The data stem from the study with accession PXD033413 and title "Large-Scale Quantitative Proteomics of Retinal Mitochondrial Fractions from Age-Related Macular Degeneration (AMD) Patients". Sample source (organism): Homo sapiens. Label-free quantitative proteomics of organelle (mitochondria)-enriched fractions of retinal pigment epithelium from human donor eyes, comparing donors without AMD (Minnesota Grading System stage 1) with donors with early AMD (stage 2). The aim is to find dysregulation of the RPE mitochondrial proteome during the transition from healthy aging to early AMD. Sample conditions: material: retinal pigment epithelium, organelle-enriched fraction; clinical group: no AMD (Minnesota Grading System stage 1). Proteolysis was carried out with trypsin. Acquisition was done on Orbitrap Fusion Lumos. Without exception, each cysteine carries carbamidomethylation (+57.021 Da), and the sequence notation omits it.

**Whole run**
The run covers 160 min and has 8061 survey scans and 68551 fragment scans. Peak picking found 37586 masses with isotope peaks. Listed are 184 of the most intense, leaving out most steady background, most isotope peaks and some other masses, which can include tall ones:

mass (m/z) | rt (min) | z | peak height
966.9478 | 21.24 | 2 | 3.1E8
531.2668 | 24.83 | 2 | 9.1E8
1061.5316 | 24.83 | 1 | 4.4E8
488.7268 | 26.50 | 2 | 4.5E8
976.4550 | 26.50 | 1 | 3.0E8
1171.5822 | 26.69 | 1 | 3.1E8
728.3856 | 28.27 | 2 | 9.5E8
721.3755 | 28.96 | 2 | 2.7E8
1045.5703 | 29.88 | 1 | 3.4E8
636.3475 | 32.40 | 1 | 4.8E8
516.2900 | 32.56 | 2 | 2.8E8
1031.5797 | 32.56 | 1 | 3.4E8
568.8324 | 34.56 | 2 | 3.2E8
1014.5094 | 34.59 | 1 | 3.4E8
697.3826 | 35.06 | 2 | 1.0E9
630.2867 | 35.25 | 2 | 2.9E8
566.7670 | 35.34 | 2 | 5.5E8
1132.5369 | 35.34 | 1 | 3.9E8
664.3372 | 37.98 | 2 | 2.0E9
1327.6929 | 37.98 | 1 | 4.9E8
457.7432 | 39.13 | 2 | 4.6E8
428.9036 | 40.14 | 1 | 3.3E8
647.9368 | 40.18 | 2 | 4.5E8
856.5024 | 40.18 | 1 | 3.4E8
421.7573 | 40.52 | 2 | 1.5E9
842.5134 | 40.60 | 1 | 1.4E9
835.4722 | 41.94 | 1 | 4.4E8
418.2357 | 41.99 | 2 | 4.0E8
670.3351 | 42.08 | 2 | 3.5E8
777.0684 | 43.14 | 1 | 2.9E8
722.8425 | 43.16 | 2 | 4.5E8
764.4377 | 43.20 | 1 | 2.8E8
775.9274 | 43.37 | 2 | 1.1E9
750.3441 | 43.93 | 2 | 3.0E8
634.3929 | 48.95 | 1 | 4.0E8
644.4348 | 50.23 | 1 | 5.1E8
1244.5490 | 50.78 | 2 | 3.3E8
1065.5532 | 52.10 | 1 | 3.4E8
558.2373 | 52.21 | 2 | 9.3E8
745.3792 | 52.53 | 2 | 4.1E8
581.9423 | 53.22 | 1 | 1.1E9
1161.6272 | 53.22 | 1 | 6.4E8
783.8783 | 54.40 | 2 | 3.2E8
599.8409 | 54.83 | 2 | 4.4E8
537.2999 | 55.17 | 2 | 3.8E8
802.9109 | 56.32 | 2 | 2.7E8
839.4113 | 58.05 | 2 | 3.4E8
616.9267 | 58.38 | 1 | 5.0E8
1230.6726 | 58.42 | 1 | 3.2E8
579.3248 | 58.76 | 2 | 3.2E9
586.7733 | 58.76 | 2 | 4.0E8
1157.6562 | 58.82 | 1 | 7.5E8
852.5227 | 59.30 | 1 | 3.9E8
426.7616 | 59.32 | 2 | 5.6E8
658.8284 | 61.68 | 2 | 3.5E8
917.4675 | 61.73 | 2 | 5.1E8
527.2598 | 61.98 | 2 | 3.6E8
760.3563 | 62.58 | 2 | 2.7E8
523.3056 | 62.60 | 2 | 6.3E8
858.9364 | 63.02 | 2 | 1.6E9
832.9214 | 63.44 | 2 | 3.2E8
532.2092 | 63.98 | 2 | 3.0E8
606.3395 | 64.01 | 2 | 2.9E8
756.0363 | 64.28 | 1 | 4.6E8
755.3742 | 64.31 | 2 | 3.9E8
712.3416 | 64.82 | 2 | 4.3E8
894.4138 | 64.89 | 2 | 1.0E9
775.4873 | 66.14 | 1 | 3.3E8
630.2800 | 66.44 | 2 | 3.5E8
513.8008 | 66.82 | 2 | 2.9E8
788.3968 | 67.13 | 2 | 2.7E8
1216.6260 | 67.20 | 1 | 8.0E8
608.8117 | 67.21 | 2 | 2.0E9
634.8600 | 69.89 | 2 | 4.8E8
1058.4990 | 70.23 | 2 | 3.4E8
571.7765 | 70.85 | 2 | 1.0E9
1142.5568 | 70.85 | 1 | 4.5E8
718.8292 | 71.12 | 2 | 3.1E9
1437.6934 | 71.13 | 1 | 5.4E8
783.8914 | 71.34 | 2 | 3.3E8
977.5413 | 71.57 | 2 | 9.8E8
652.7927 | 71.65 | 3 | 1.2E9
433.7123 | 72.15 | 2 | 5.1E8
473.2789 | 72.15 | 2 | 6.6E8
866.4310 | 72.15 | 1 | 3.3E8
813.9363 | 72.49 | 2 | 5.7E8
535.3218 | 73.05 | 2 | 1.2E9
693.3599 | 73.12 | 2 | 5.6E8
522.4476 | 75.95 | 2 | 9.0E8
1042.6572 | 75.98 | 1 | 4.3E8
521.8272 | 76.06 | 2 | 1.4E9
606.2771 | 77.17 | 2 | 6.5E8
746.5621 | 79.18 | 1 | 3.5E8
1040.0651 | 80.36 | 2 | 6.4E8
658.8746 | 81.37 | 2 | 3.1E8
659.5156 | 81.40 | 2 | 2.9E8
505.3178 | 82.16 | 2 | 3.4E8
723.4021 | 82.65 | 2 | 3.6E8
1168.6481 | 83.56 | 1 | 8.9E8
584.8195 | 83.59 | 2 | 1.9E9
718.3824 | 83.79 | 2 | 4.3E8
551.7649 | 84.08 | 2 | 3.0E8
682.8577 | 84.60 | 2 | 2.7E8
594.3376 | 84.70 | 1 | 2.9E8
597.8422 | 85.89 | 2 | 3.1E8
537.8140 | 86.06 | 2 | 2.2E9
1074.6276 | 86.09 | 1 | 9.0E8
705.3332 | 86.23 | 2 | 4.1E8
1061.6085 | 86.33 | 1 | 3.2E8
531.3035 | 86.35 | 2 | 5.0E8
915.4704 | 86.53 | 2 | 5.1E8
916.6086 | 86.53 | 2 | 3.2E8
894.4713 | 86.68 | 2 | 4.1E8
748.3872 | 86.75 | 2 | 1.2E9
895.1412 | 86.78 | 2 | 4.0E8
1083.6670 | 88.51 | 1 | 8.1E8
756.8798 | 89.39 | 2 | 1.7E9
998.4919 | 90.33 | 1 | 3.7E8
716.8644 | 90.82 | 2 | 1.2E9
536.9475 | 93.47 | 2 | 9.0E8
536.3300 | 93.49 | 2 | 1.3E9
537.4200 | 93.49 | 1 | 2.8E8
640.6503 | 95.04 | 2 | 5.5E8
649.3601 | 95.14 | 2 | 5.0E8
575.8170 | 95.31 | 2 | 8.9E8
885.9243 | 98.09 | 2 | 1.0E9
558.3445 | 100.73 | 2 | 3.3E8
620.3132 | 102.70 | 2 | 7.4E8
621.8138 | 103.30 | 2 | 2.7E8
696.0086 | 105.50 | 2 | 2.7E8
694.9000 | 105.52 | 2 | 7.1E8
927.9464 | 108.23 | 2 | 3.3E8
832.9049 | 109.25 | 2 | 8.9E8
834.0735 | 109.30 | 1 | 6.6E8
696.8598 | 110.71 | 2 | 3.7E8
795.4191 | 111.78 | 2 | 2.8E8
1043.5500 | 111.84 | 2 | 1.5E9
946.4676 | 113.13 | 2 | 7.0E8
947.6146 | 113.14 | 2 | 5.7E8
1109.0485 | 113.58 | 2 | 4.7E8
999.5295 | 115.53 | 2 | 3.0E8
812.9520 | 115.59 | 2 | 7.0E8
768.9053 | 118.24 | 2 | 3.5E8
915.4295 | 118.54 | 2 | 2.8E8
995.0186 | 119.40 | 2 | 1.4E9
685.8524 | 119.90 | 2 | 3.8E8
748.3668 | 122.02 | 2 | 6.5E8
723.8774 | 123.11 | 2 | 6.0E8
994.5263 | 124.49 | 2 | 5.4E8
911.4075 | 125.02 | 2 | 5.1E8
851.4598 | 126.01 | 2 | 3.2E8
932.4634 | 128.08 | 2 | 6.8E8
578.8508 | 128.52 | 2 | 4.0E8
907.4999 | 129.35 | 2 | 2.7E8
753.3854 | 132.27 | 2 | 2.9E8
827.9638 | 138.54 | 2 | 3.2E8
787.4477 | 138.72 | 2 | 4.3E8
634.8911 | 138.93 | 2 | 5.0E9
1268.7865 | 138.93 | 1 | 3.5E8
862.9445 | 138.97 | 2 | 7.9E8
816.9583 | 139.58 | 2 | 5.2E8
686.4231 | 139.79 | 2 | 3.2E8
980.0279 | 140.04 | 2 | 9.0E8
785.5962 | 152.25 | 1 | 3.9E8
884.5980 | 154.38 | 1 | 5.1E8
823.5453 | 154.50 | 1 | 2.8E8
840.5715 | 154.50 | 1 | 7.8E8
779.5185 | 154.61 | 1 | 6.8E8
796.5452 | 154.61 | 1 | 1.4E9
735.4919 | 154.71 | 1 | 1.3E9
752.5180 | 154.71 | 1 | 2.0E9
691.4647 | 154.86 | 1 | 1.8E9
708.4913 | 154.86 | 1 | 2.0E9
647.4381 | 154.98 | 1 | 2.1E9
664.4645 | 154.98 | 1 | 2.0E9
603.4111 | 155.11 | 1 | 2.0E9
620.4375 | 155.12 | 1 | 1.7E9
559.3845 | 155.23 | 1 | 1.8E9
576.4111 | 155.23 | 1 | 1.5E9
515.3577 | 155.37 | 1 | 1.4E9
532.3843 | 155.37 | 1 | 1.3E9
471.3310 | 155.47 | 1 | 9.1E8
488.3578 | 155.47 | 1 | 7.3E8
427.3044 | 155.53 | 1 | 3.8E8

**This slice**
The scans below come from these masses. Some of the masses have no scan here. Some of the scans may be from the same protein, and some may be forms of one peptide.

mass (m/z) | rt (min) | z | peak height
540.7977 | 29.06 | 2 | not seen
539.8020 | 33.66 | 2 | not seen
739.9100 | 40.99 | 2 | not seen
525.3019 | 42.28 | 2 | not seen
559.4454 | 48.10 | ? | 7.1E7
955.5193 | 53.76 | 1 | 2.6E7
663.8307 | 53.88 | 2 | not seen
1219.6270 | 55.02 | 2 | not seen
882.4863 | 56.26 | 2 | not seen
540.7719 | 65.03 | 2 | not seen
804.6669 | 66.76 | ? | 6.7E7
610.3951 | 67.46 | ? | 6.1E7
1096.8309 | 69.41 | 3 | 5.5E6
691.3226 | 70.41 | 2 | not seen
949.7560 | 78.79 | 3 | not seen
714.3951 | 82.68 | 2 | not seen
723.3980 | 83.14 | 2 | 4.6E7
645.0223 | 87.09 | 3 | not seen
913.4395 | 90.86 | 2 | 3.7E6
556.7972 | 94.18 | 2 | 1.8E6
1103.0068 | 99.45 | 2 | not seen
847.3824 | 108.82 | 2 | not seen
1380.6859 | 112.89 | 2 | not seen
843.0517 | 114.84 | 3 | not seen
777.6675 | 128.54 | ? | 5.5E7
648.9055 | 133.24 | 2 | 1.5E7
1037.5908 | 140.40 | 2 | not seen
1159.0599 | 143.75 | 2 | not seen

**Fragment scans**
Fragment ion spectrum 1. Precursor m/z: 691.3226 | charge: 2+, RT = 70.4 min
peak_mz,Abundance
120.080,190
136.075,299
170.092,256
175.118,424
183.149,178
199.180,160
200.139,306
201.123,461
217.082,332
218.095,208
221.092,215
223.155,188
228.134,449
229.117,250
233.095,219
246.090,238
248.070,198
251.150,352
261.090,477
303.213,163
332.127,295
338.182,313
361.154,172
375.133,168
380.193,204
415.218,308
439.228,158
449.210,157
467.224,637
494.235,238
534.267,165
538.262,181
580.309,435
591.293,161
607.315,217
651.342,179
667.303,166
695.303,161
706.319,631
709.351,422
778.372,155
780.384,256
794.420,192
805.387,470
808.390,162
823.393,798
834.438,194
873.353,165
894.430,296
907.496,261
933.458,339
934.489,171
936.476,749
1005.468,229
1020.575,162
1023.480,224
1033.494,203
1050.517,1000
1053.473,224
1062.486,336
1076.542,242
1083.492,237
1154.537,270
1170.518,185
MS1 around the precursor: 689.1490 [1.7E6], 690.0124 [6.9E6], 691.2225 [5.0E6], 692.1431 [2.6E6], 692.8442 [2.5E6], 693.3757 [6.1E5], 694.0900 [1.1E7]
Interpretation: YGVEQVGDMIDR
ID confidence: 99%
Also possible: none
From: Exocyst complex component 7 (EXOC7, Q9UPT5)
Identified fragments:
- y8 2+, 467.22
- y6, 706.32
- y7, 805.39
- y1, 175.12
- y8, 933.46
- y9, 1062.49
- Imm-Y, 136.08
- b2, 221.09
- y4, 534.27
- b4, 449.21

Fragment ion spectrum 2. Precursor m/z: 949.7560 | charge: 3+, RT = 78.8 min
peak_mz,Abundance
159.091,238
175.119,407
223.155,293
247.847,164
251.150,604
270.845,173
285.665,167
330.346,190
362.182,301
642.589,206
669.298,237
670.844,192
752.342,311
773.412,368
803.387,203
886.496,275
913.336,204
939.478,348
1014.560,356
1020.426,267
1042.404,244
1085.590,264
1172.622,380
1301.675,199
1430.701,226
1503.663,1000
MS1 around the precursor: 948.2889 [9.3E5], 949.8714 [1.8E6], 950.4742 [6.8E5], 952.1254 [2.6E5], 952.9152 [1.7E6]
Interpretation: no reliable match
Part of the spectrum fits: HLESSDEDEKMDEESAQIEEVLQR (3+, m/z 949.42): y1 175.12, b2 251.15, y6 773.41, y7 886.50, y8 1014.56, y9 1085.59, y10 1172.62, y11 1301.68

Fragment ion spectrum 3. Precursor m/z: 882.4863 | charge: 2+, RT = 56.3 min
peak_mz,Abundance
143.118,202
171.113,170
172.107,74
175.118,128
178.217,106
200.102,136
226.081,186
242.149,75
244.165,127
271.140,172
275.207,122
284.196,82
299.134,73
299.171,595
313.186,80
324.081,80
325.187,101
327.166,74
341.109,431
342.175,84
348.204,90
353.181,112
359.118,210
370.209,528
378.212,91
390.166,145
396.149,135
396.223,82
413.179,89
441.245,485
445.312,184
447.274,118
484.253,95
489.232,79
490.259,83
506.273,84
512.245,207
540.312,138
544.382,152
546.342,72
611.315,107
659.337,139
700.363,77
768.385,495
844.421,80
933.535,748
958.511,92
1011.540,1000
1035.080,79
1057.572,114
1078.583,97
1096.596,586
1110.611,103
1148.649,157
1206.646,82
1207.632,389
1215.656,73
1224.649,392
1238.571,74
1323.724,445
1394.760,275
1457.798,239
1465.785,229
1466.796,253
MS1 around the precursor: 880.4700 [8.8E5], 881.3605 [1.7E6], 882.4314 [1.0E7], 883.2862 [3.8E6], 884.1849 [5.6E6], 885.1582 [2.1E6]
Interpretation: AVQAAVQYPYEVGIKK
ID confidence: 99%
Also possible: none
From: Peroxisomal bifunctional enzyme (EHHADH, Q08426)
Identified fragments:
- y8, 933.54
- b3, 299.17
- y9, 1096.60
- b4, 370.21
- b5, 441.25
- y11, 1323.72
- y10, 1224.65
- y10-NH3, 1207.63
- y12, 1394.76
- y13 iso1, 1466.80
- y13, 1465.79
- a2, 143.12
- y4, 445.31
- internal-QAA, 271.14
- b2, 171.11
- y5, 544.38
- internal-PYE, 390.17
- internal-PYEVGI, 659.34
- b6, 540.31
- internal-QA, 200.10
- y2, 275.21
- b4-NH3, 353.18
- y9-H2O, 1078.58
- y10-H2O, 1206.65
- internal-PYEV, 489.23
- internal-AAV, 242.15
- internal-QA-CO, 172.11
Probable second peptide in the scan: ENDMSPSNNVVPIHVPPTTENKPK (3+, m/z 882.10): y2 244.17, b3 359.12, y9 1011.54, y10 1110.61, y13 1457.80

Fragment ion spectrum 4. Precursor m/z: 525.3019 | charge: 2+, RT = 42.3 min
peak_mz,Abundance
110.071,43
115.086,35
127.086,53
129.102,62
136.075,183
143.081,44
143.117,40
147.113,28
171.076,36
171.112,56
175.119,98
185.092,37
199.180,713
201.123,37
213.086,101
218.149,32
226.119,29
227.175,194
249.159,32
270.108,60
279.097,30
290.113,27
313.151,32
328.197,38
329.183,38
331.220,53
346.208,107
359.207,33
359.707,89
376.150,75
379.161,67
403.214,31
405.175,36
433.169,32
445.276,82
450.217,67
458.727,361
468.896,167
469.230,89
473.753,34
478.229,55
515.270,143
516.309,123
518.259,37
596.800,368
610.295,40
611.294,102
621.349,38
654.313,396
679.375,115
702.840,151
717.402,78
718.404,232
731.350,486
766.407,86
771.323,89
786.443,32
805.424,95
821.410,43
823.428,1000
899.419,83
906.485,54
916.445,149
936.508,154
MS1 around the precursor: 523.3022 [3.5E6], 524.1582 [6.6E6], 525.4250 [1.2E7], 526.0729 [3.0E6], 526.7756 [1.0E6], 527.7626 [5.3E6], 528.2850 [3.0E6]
Interpretation: LLGSYAVQAK
ID confidence: 99%
Also possible: none
From: Ezrin (EZR, P15311)
Identified fragments:
- y8, 823.43
- a2, 199.18
- b2, 227.18
- Imm-Y, 136.08
- y9, 936.51
- y5, 516.31
- y6, 679.38
- y3, 346.21
- y8-H2O, 805.42
- y7, 766.41
- y4, 445.28
- internal-GSYA, 379.16
- y1-H2O, 129.10
- y3-H2O, 328.20
- y3-NH3, 329.18
- y2-NH3, 201.12
- y2, 218.15
- y8-H2O 2+, 403.21
- y1, 147.11

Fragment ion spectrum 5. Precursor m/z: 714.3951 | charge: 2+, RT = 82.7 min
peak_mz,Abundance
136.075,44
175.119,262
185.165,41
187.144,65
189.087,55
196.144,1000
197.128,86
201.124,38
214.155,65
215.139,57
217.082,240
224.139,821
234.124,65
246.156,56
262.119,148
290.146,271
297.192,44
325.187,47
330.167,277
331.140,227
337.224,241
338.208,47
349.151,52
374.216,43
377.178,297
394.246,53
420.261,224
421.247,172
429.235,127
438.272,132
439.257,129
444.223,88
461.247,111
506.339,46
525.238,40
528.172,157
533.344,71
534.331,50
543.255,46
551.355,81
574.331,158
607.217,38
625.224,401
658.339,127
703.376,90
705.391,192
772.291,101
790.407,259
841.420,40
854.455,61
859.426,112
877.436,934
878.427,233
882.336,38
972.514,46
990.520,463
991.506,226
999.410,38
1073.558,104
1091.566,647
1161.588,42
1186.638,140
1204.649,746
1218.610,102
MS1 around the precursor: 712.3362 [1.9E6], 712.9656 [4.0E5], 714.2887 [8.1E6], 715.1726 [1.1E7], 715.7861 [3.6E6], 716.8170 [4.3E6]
Interpretation: no confident match

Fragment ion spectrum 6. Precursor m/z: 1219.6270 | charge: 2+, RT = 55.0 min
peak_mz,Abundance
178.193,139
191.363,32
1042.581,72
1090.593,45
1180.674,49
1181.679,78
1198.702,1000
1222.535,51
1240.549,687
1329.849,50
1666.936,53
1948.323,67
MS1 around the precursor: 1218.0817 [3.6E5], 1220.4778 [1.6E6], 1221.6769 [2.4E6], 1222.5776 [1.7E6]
Interpretation: VSEHSGGRDLDSLHRFVLSQAK
ID confidence: 55%
Also possible: none
From: Thioredoxin domain-containing protein 5 (TXNDC5, Q8NBS9), if the peptide is right
Identified fragments:
- y10, 1198.70
- b12, 1240.55
- y10-NH3, 1181.68
- b12-H2O, 1222.54
- y10-H2O, 1180.67

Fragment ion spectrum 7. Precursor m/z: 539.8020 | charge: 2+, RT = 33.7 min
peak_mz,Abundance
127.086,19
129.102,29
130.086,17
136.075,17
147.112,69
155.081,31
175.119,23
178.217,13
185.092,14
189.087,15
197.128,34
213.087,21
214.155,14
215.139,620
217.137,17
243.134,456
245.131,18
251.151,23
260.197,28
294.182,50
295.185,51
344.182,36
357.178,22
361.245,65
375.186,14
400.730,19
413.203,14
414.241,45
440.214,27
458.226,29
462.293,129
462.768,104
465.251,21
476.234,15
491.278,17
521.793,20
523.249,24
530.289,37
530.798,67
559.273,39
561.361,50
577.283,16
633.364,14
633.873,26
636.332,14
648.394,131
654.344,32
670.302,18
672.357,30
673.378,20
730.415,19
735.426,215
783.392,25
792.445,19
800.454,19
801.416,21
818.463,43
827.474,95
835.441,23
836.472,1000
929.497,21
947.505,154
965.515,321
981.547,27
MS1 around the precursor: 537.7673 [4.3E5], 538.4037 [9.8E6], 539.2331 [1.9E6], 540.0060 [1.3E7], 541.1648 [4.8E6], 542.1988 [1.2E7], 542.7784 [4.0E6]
Interpretation: IETSSVTTIK
ID confidence: 99%
Also possible: none
From: Rab effector MyRIP (MYRIP, Q8NFW9)
Identified fragments:
- y8, 836.47
- a2, 215.14
- b2, 243.13
- y9, 965.52
- y7, 735.43
- y9-H2O, 947.51
- y6, 648.39
- y4, 462.29
- y1, 147.11
- precursor-H2O 2+, 530.80
- y3, 361.25
- y5, 561.36
- y8-H2O, 818.46
- b3, 344.18
- y1-H2O, 129.10
- y2, 260.20
- y1-NH3, 130.09
- internal-TS, 189.09
- internal-TSSV, 375.19
- b4-H2O, 413.20

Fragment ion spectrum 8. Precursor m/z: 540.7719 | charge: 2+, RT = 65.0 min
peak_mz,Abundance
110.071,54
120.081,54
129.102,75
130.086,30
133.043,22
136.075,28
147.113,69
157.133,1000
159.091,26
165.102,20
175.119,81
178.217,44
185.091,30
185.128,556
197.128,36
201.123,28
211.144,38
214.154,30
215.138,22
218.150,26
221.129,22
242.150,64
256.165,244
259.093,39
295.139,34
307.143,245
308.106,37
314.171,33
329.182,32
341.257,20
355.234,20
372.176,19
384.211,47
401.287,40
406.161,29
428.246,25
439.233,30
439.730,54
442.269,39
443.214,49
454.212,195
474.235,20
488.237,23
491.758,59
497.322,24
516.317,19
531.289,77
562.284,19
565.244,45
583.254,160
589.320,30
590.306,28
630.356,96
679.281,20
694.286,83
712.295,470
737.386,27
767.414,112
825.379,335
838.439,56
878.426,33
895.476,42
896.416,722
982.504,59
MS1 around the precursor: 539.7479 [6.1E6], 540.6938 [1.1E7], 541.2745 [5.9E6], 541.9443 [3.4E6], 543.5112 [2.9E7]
Interpretation: ALAIEEFCK
ID confidence: 99%
Also possible: none
From: Palmitoyl-protein thioesterase ABHD10, mitochondrial (ABHD10, Q9NUJ1)
Identified fragments:
- a2, 157.13
- y7, 896.42
- b2, 185.13
- y5, 712.30
- y6, 825.38
- y2, 307.14
- b3, 256.17
- y3, 454.21
- y4, 583.25
- y5-H2O, 694.29
- y1-H2O, 129.10
- y1, 147.11
- Imm-F, 120.08
- internal-AIEE, 443.21
- y4-H2O, 565.24
- internal-EE, 259.09
- internal-FC, 308.11
- internal-AIE, 314.17
- y1-NH3, 130.09
- internal-EEF, 406.16
- Imm-C(cam), 133.04
- internal-IEE, 372.18

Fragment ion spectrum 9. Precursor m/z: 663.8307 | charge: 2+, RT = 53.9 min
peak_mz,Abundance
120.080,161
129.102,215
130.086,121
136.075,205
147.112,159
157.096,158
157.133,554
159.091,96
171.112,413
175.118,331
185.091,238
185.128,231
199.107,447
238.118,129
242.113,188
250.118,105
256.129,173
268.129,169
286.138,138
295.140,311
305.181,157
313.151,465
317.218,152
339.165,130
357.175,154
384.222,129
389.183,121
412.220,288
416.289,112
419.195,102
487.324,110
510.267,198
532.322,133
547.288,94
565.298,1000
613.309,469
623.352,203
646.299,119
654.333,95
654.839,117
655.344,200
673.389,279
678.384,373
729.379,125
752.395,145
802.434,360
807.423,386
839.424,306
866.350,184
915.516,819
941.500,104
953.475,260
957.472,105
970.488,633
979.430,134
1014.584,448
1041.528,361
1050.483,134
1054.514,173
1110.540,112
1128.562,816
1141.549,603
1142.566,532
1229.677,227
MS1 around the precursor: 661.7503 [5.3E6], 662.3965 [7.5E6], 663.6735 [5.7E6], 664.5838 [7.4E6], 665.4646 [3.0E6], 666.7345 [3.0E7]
Interpretation: TPSAYELPYGTK
ID confidence: 99%
Also possible: none
From: CMP-N-acetylneuraminate-beta-galactosamide-alpha-2,3-sialyltransferase 4 (ST3GAL4, Q11206)
Identified fragments:
- y5, 565.30
- y10, 1128.56
- y8, 970.49
- y11 2+, 613.31
- b2, 199.11
- a2, 171.11
- y7, 807.42
- y6, 678.38
- y9, 1041.53
- internal-PS, 185.09
- y1-H2O, 129.10
- Imm-Y, 136.08
- internal-PSA, 256.13
- b3-H2O, 268.13
- y1, 147.11
- internal-PS-CO, 157.10
- y3, 305.18
- b4, 357.18
- b3, 286.14
- b4-H2O, 339.17
- internal-PSA-H2O, 238.12
- y1-NH3, 130.09
- y10-H2O, 1110.54
- internal-PSAY, 419.20
- y5-H2O, 547.29

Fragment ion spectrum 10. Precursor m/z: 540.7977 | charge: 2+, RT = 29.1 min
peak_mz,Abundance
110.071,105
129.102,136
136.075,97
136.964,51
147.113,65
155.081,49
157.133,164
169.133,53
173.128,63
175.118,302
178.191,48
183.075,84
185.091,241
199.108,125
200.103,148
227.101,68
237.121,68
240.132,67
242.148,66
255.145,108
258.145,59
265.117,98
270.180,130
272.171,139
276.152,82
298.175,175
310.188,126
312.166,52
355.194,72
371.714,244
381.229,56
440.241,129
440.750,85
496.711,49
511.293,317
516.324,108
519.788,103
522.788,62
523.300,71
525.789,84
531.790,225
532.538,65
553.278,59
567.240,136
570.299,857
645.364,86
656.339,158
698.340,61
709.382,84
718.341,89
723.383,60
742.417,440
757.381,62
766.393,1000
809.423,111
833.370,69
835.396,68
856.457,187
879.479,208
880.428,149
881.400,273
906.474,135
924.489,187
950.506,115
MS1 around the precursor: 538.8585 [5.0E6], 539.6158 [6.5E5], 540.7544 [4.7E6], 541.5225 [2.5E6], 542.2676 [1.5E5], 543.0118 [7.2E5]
Interpretation: [+42.0106]-AALGRPGSGPR
ID confidence: 99%
Also possible: none
From: Taperin (TPRN, Q4KMQ1)
Identified fragments:
- y8-NH3, 766.39
- y6, 570.30
- b5, 511.29
- y1, 175.12
- b2, 185.09
- precursor-H2O 2+, 531.79
- y9-NH3, 879.48
- b3, 298.18
- y2, 272.17
- b10, 906.47
- a3, 270.18
- y9-NH3 2+, 440.24
- y10-NH3, 950.51
- b9, 809.42
- y2-NH3, 255.15
- b4, 355.19
- internal-ALG, 242.15
- y3-NH3, 312.17
- internal-PG, 155.08

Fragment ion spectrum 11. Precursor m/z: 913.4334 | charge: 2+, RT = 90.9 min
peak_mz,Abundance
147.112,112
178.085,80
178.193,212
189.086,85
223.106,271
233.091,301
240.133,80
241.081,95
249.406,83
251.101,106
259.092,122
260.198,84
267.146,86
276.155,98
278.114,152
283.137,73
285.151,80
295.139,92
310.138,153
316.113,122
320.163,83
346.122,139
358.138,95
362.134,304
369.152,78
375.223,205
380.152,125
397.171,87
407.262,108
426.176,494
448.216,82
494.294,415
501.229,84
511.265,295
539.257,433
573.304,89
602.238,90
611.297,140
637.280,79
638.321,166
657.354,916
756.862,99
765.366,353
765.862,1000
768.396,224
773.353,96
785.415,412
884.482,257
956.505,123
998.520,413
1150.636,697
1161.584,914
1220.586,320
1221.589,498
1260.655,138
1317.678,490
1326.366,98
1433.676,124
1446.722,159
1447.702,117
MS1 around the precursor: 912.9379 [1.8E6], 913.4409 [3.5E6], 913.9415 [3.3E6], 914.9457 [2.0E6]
Interpretation: YSEEGVYNVQYSFIK
ID confidence: 99%
Also possible: none
From: Palmitoyl-protein thioesterase ABHD10, mitochondrial (ABHD10, Q9NUJ1)
Identified fragments:
- y5, 657.35
- y9, 1161.58
- y11, 1317.68
- y4, 494.29
- y8, 998.52
- y6, 785.42
- b3-H2O, 362.13
- b2-H2O, 233.09
- a2, 223.11
- y7, 884.48
- y6-NH3, 768.40
- y12, 1446.72
- internal-YN, 278.11
- internal-SEE, 346.12
- y10, 1260.66
- internal-EE, 259.09
- internal-EEG, 316.11
- y1, 147.11
- y3, 407.26
- b2, 251.10
- internal-EE-H2O, 241.08
- y2, 260.20

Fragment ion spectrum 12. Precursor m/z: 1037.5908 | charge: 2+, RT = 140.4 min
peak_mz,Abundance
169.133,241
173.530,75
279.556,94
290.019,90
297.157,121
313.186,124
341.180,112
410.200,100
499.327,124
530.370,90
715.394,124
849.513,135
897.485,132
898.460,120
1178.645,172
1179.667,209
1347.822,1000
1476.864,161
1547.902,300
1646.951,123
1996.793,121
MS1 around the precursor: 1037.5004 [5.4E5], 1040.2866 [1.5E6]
Interpretation: SGPVSVAEPPLVLLSEPLAAK
ID confidence: 90%
Also possible: none
From: Protein ELFN1 (ELFN1, P0C7U0)
Identified fragments:
- y13, 1347.82
- y15, 1547.90
- y14, 1476.86
- a4, 313.19
- y5, 499.33
- y7, 715.39
- y16, 1646.95
- b4, 341.18
- b5-H2O, 410.20

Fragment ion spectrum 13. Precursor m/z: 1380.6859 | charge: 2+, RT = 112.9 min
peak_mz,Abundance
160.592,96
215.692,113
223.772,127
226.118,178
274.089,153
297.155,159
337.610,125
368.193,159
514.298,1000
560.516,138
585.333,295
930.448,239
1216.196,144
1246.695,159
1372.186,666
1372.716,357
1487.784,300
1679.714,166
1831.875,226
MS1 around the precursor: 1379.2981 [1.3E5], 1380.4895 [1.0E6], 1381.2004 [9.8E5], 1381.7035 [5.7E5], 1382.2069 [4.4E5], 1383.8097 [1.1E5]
Interpretation: EYVRPGLPVTFIDEVDSEEAPQAAK
ID confidence: 60%
Also possible: none
From: Taperin (TPRN, Q4KMQ1), if the peptide is right
Identified fragments:
- y5, 514.30
- precursor-NH3 2+, 1372.19
- b13, 1487.78
- y6, 585.33
- y9, 930.45
- y17-NH3, 1831.88
- internal-PQ, 226.12
- internal-APQ, 297.16
- internal-APQA, 368.19

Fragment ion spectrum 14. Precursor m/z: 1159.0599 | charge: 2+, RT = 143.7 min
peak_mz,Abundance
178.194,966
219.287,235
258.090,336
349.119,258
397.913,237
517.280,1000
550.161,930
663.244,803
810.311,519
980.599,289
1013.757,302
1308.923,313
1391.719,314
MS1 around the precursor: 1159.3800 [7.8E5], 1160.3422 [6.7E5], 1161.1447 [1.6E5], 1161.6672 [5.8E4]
Interpretation: CYDQ[-17.0265]LFVQWDLLHVPCLK
ID confidence: 35%
Also possible: none
From: Mannose-P-dolichol utilization defect 1 protein (MPDU1, O75352), if the peptide is right
Identified fragments:
- y4, 517.28
- b4, 550.16
- b5, 663.24
- b6, 810.31
- internal-PC, 258.09
- y11-NH3, 1391.72

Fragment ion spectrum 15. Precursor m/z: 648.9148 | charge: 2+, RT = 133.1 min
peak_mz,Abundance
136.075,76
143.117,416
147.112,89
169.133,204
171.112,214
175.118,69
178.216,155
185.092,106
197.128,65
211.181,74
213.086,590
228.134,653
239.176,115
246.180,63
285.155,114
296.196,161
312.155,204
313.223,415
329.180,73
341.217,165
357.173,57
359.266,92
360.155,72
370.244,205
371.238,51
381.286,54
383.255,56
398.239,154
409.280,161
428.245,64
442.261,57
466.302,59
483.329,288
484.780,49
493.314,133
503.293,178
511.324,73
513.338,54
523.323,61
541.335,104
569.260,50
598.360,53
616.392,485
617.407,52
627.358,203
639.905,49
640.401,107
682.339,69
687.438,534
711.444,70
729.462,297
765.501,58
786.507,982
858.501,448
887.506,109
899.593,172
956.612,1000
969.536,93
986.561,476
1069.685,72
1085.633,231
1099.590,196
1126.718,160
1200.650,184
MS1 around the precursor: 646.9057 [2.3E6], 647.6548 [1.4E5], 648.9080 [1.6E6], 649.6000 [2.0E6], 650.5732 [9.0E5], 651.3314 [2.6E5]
Interpretation: GLGLGIVAGSLLVK
ID confidence: 99%
Also possible: none
From: Mannose-P-dolichol utilization defect 1 protein (MPDU1, O75352)
Identified fragments:
- y10, 956.61
- y8, 786.51
- b3, 228.13
- y7, 687.44
- a2, 143.12
- a4, 313.22
- a6, 483.33
- b2, 171.11
- a5, 370.24
- y9, 899.59
- b4, 341.22
- y12, 1126.72
- b5, 398.24
- b6-H2O, 493.31
- precursor-NH3 2+, 640.40
- y3, 359.27
- y1, 147.11
- b6, 511.32
- internal-AGSL, 329.18
- y11, 1069.69
- y2, 246.18
- precursor-H2O 2+, 639.91

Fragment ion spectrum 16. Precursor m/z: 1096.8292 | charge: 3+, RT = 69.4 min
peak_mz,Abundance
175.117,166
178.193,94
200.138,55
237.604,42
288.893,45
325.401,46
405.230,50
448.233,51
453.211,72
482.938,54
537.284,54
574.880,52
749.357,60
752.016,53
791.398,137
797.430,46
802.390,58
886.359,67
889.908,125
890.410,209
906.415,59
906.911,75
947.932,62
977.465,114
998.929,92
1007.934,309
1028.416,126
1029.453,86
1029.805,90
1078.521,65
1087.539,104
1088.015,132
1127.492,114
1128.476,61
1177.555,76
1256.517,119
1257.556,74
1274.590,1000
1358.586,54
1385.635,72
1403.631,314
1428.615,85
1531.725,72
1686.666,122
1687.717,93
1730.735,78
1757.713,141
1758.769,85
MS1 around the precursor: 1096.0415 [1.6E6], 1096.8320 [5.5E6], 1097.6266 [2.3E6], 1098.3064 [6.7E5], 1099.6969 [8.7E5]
Interpretation: SDEPARDDAAVETAEEAKEPAEADITELCR
ID confidence: 90%
Also possible: none
From: Biogenesis of lysosome-related organelles complex 1 subunit 2 (BLOC1S2, Q6QNY1)
Identified fragments:
- y11, 1274.59
- y12, 1403.63
- b19 2+, 1007.93
- y1, 175.12
- b17, 1757.71
- y6, 791.40
- b10, 1028.42
- b16, 1686.67
- b12, 1256.52
- y8, 977.47
- b11, 1127.49
- b19-H2O 2+, 998.93
- b14, 1428.62
- y10, 1177.56
- y11-NH3, 1257.56
- y12-H2O, 1385.64
- y13, 1531.73
- b8, 886.36
- y7, 906.42
- internal-AK, 200.14
- y3, 448.23

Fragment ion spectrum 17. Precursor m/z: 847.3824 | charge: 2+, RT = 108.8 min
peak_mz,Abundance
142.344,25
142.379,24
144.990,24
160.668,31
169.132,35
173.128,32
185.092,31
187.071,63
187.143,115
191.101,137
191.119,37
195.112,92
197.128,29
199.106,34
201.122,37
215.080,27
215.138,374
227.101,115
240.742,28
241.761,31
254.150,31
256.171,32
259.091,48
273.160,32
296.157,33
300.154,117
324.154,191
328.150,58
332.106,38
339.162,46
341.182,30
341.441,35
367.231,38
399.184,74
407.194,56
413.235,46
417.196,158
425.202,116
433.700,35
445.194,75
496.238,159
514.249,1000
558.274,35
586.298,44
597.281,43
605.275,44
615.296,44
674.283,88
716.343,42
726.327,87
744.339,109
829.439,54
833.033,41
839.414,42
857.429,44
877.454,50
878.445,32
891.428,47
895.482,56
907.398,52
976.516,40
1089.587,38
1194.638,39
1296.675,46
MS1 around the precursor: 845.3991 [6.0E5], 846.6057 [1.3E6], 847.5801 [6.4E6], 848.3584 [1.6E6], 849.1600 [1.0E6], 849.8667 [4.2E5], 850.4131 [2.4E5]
Interpretation: EGILSDEIYCPPETA
ID confidence: 99%
Also possible: none
From: Ezrin (EZR, P15311)
Identified fragments:
- y5, 514.25
- internal-PPE, 324.15
- y5-H2O, 496.24
- y4, 417.20
- y2, 191.10
- b3, 300.15
- internal-PPET, 425.20
- internal-PE, 227.10
- b7, 744.34
- internal-PP, 195.11
- y6, 674.28
- b7-H2O, 726.33
- internal-LSDE, 445.19
- y4-H2O, 399.18
- b2, 187.07
- internal-PET, 328.15
- b4, 413.24
- b8, 857.43
- b6, 615.30
- b6-H2O, 597.28
- a7, 716.34
- b8-H2O, 839.41
- internal-SDE, 332.11
- internal-LS, 201.12
- internal-PE-CO, 199.11
- internal-LS-CO, 173.13

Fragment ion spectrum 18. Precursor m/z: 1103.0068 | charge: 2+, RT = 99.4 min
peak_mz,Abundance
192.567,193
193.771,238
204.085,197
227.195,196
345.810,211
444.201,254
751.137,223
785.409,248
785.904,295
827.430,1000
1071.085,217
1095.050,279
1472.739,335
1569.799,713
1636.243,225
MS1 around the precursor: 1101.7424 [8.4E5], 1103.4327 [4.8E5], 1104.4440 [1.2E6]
Interpretation: MQCESPPVYSGYYLLGQGR
ID confidence: 60%
Also possible: none
From: Protein ELFN1 (ELFN1, P0C7U0), if the peptide is right
Identified fragments:
- y14, 1569.80
- y13, 1472.74
- y14 2+ iso1, 785.90
- y14 2+, 785.41

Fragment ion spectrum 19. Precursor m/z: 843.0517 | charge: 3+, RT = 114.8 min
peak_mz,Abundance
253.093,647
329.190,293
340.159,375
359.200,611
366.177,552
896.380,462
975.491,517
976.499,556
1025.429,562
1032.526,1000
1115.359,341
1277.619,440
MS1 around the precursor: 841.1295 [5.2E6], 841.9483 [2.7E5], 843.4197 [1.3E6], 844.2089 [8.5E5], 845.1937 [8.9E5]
Interpretation: DHIWSQEEPQNMGPWSFVSPR
ID confidence: 90%
Also possible: none
From: 2-oxoadipate dehydrogenase complex component E1 (DHTKD1, Q96HY7)
Identified fragments:
- y9, 1032.53
- b2, 253.09
- y3, 359.20
- b8, 1025.43
- y8 iso1, 976.50
- b3, 366.18
- y8, 975.49
- b7, 896.38
- y11, 1277.62
- internal-PQN, 340.16

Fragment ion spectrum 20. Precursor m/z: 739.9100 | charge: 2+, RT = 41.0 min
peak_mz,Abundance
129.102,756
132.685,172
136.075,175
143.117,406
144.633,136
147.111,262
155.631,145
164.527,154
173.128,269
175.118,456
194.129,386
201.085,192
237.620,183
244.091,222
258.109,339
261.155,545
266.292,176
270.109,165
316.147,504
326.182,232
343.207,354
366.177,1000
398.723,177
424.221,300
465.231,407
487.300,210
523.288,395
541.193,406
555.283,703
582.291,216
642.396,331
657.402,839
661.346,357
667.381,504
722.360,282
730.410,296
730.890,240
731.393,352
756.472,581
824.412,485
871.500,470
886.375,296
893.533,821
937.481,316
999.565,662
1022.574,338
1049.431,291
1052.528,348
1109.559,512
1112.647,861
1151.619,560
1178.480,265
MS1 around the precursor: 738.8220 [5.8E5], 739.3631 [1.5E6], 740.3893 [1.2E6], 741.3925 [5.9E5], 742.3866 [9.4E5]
Interpretation: unassigned
Part of the spectrum fits: SLQEEHVAVAQLR (2+, m/z 740.40): y1 175.12, y4 487.30, y6 657.40, y7 756.47, y8 893.53, y9 1022.57, y10 1151.62

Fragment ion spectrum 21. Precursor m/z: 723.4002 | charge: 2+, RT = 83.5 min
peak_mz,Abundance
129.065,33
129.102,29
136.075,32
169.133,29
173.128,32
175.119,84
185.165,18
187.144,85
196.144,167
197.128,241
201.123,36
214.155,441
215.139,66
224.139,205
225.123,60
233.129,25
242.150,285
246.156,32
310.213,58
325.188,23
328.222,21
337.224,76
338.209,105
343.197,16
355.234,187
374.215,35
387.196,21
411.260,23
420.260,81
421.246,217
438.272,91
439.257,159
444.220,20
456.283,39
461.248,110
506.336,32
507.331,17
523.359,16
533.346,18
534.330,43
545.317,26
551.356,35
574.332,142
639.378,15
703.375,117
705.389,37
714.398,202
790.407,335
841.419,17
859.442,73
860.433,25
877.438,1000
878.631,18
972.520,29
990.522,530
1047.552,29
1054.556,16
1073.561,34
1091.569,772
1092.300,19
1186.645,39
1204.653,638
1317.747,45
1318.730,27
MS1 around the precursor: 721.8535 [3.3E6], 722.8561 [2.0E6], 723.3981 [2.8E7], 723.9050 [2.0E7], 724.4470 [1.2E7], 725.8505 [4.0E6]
Interpretation: QLLTLSSELSQAR
ID confidence: 99%
Also possible: none
From: Ezrin (EZR, P15311)
Identified fragments:
- y8, 877.44
- y10, 1091.57
- y11, 1204.65
- y9, 990.52
- a2, 214.16
- y7, 790.41
- b2, 242.15
- internal-LT-H2O, 197.13
- b2-H2O, 224.14
- precursor-H2O 2+, 714.40
- b3, 355.23
- b4-NH3, 439.26
- y5, 574.33
- y6, 703.38
- y4, 461.25
- b3-NH3, 338.21
- b4-H2O, 438.27
- internal-LT-CO, 187.14
- y1, 175.12
- b3-H2O, 337.22
- internal-LT, 215.14
- b2-NH3, 225.12
- internal-LLT-H2O, 310.21
- y12, 1317.75
- y11-H2O, 1186.65
- b4, 456.28
- internal-LS, 201.12
- y3, 374.22
- b5-H2O, 551.36
- y10-H2O, 1073.56
- internal-LS-CO, 173.13
- y2, 246.16
- y9-H2O, 972.52
- y7-NH3 2+, 387.20
- internal-LLT, 328.22
- y4-NH3, 444.22

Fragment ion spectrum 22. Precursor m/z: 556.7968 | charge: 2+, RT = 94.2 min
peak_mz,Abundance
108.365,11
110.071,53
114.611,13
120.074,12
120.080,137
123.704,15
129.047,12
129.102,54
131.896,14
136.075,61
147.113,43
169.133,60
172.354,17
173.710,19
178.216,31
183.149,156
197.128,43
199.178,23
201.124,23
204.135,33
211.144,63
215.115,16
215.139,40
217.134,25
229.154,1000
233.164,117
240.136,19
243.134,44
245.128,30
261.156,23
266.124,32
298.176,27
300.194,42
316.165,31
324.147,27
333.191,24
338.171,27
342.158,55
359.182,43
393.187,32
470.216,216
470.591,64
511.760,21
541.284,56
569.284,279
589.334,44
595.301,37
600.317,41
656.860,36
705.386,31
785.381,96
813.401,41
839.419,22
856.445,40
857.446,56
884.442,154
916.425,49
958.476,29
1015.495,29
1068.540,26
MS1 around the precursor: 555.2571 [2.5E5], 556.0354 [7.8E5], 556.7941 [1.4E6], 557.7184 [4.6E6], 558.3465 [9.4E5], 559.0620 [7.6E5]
Interpretation: GFHQVPFAPI
ID confidence: 99%
Also possible: none
From: Glutamine--tRNA ligase (QARS1, P47897)
Identified fragments:
- y2, 229.15
- b5, 569.28
- b4, 470.22
- b8, 884.44
- Imm-F, 120.08
- y2-H2O, 211.14
- internal-VP-CO, 169.13
- b3, 342.16
- Imm-H, 110.07
- internal-VP, 197.13
- y3, 300.19
- b7, 813.40
- a8, 856.45
- internal-HQ, 266.12
- internal-PFA, 316.17
- internal-PF, 245.13
- b3-H2O, 324.15
- internal-PF-CO, 217.13

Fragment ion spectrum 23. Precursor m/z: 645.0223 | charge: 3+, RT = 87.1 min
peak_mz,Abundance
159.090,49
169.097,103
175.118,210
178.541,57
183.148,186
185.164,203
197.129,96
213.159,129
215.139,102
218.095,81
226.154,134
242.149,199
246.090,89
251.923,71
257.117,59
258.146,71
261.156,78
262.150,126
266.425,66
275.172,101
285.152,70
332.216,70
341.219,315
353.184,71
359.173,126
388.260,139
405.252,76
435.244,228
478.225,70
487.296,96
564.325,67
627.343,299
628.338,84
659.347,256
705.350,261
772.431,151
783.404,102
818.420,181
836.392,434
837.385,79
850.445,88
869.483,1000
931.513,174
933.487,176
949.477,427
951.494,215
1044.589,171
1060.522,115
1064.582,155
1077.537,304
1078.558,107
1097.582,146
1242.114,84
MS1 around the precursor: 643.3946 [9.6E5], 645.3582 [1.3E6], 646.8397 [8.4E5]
Interpretation: PAPKPVMETIPLGDLQAR
ID confidence: 90%
Also possible: none
From: Taperin (TPRN, Q4KMQ1)
Identified fragments:
- y8, 869.48
- y6, 659.35
- y8 2+, 435.24
- b9, 951.49
- y1, 175.12
- b9-H2O, 933.49
- b10, 1064.58
- y7, 772.43
- b2, 169.10
- y4, 487.30
- b8, 850.45

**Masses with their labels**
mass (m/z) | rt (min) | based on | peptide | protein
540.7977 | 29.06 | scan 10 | [+42.0106]-AALGRPGSGPR | TPRN
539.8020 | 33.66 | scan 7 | IETSSVTTIK | MYRIP
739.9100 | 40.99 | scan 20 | no label | -
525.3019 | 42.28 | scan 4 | LLGSYAVQAK | EZR
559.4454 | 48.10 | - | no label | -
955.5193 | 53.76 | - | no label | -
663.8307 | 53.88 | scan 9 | TPSAYELPYGTK | ST3GAL4
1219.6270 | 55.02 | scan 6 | VSEHSGGRDLDSLHRFVLSQAK (uncertain) | TXNDC5, if the peptide is right
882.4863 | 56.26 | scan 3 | AVQAAVQYPYEVGIKK | EHHADH
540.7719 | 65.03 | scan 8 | ALAIEEFCK | ABHD10
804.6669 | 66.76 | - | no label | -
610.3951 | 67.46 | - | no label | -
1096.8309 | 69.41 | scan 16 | SDEPARDDAAVETAEEAKEPAEADITELCR | BLOC1S2
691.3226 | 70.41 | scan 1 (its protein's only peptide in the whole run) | YGVEQVGDMIDR | EXOC7 (rests on one peptide)
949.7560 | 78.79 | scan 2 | no label | -
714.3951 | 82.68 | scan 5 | no label | -
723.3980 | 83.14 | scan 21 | QLLTLSSELSQAR | EZR
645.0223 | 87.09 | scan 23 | PAPKPVMETIPLGDLQAR | TPRN
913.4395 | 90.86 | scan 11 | YSEEGVYNVQYSFIK | ABHD10
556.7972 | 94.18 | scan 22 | GFHQVPFAPI | QARS1
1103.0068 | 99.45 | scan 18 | MQCESPPVYSGYYLLGQGR (uncertain) | ELFN1, if the peptide is right
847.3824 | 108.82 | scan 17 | EGILSDEIYCPPETA | EZR
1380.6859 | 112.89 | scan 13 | EYVRPGLPVTFIDEVDSEEAPQAAK (uncertain) | TPRN, if the peptide is right
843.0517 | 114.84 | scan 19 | DHIWSQEEPQNMGPWSFVSPR | DHTKD1
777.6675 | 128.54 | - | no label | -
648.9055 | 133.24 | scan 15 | GLGLGIVAGSLLVK | MPDU1
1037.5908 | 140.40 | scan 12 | SGPVSVAEPPLVLLSEPLAAK | ELFN1
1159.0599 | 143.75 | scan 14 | CYDQ[-17.0265]LFVQWDLLHVPCLK (only a guess) | MPDU1, if the peptide is right

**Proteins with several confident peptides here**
- Scans 4, 17 and 21: 3 peptides of Ezrin (EZR, P15311). These scans cover residues 108-122, 124-133 and 530-542 of its 586 residues.
- Scans 8 and 11: 2 peptides of Palmitoyl-protein thioesterase ABHD10, mitochondrial (ABHD10, Q9NUJ1). These scans cover residues 93-101 and 209-223 of its 306 residues.
- Scans 10 and 23: 2 peptides of Taperin (TPRN, Q4KMQ1). These scans cover residues 2-12 and 301-318 of its 711 residues. Scan 13 may belong here too.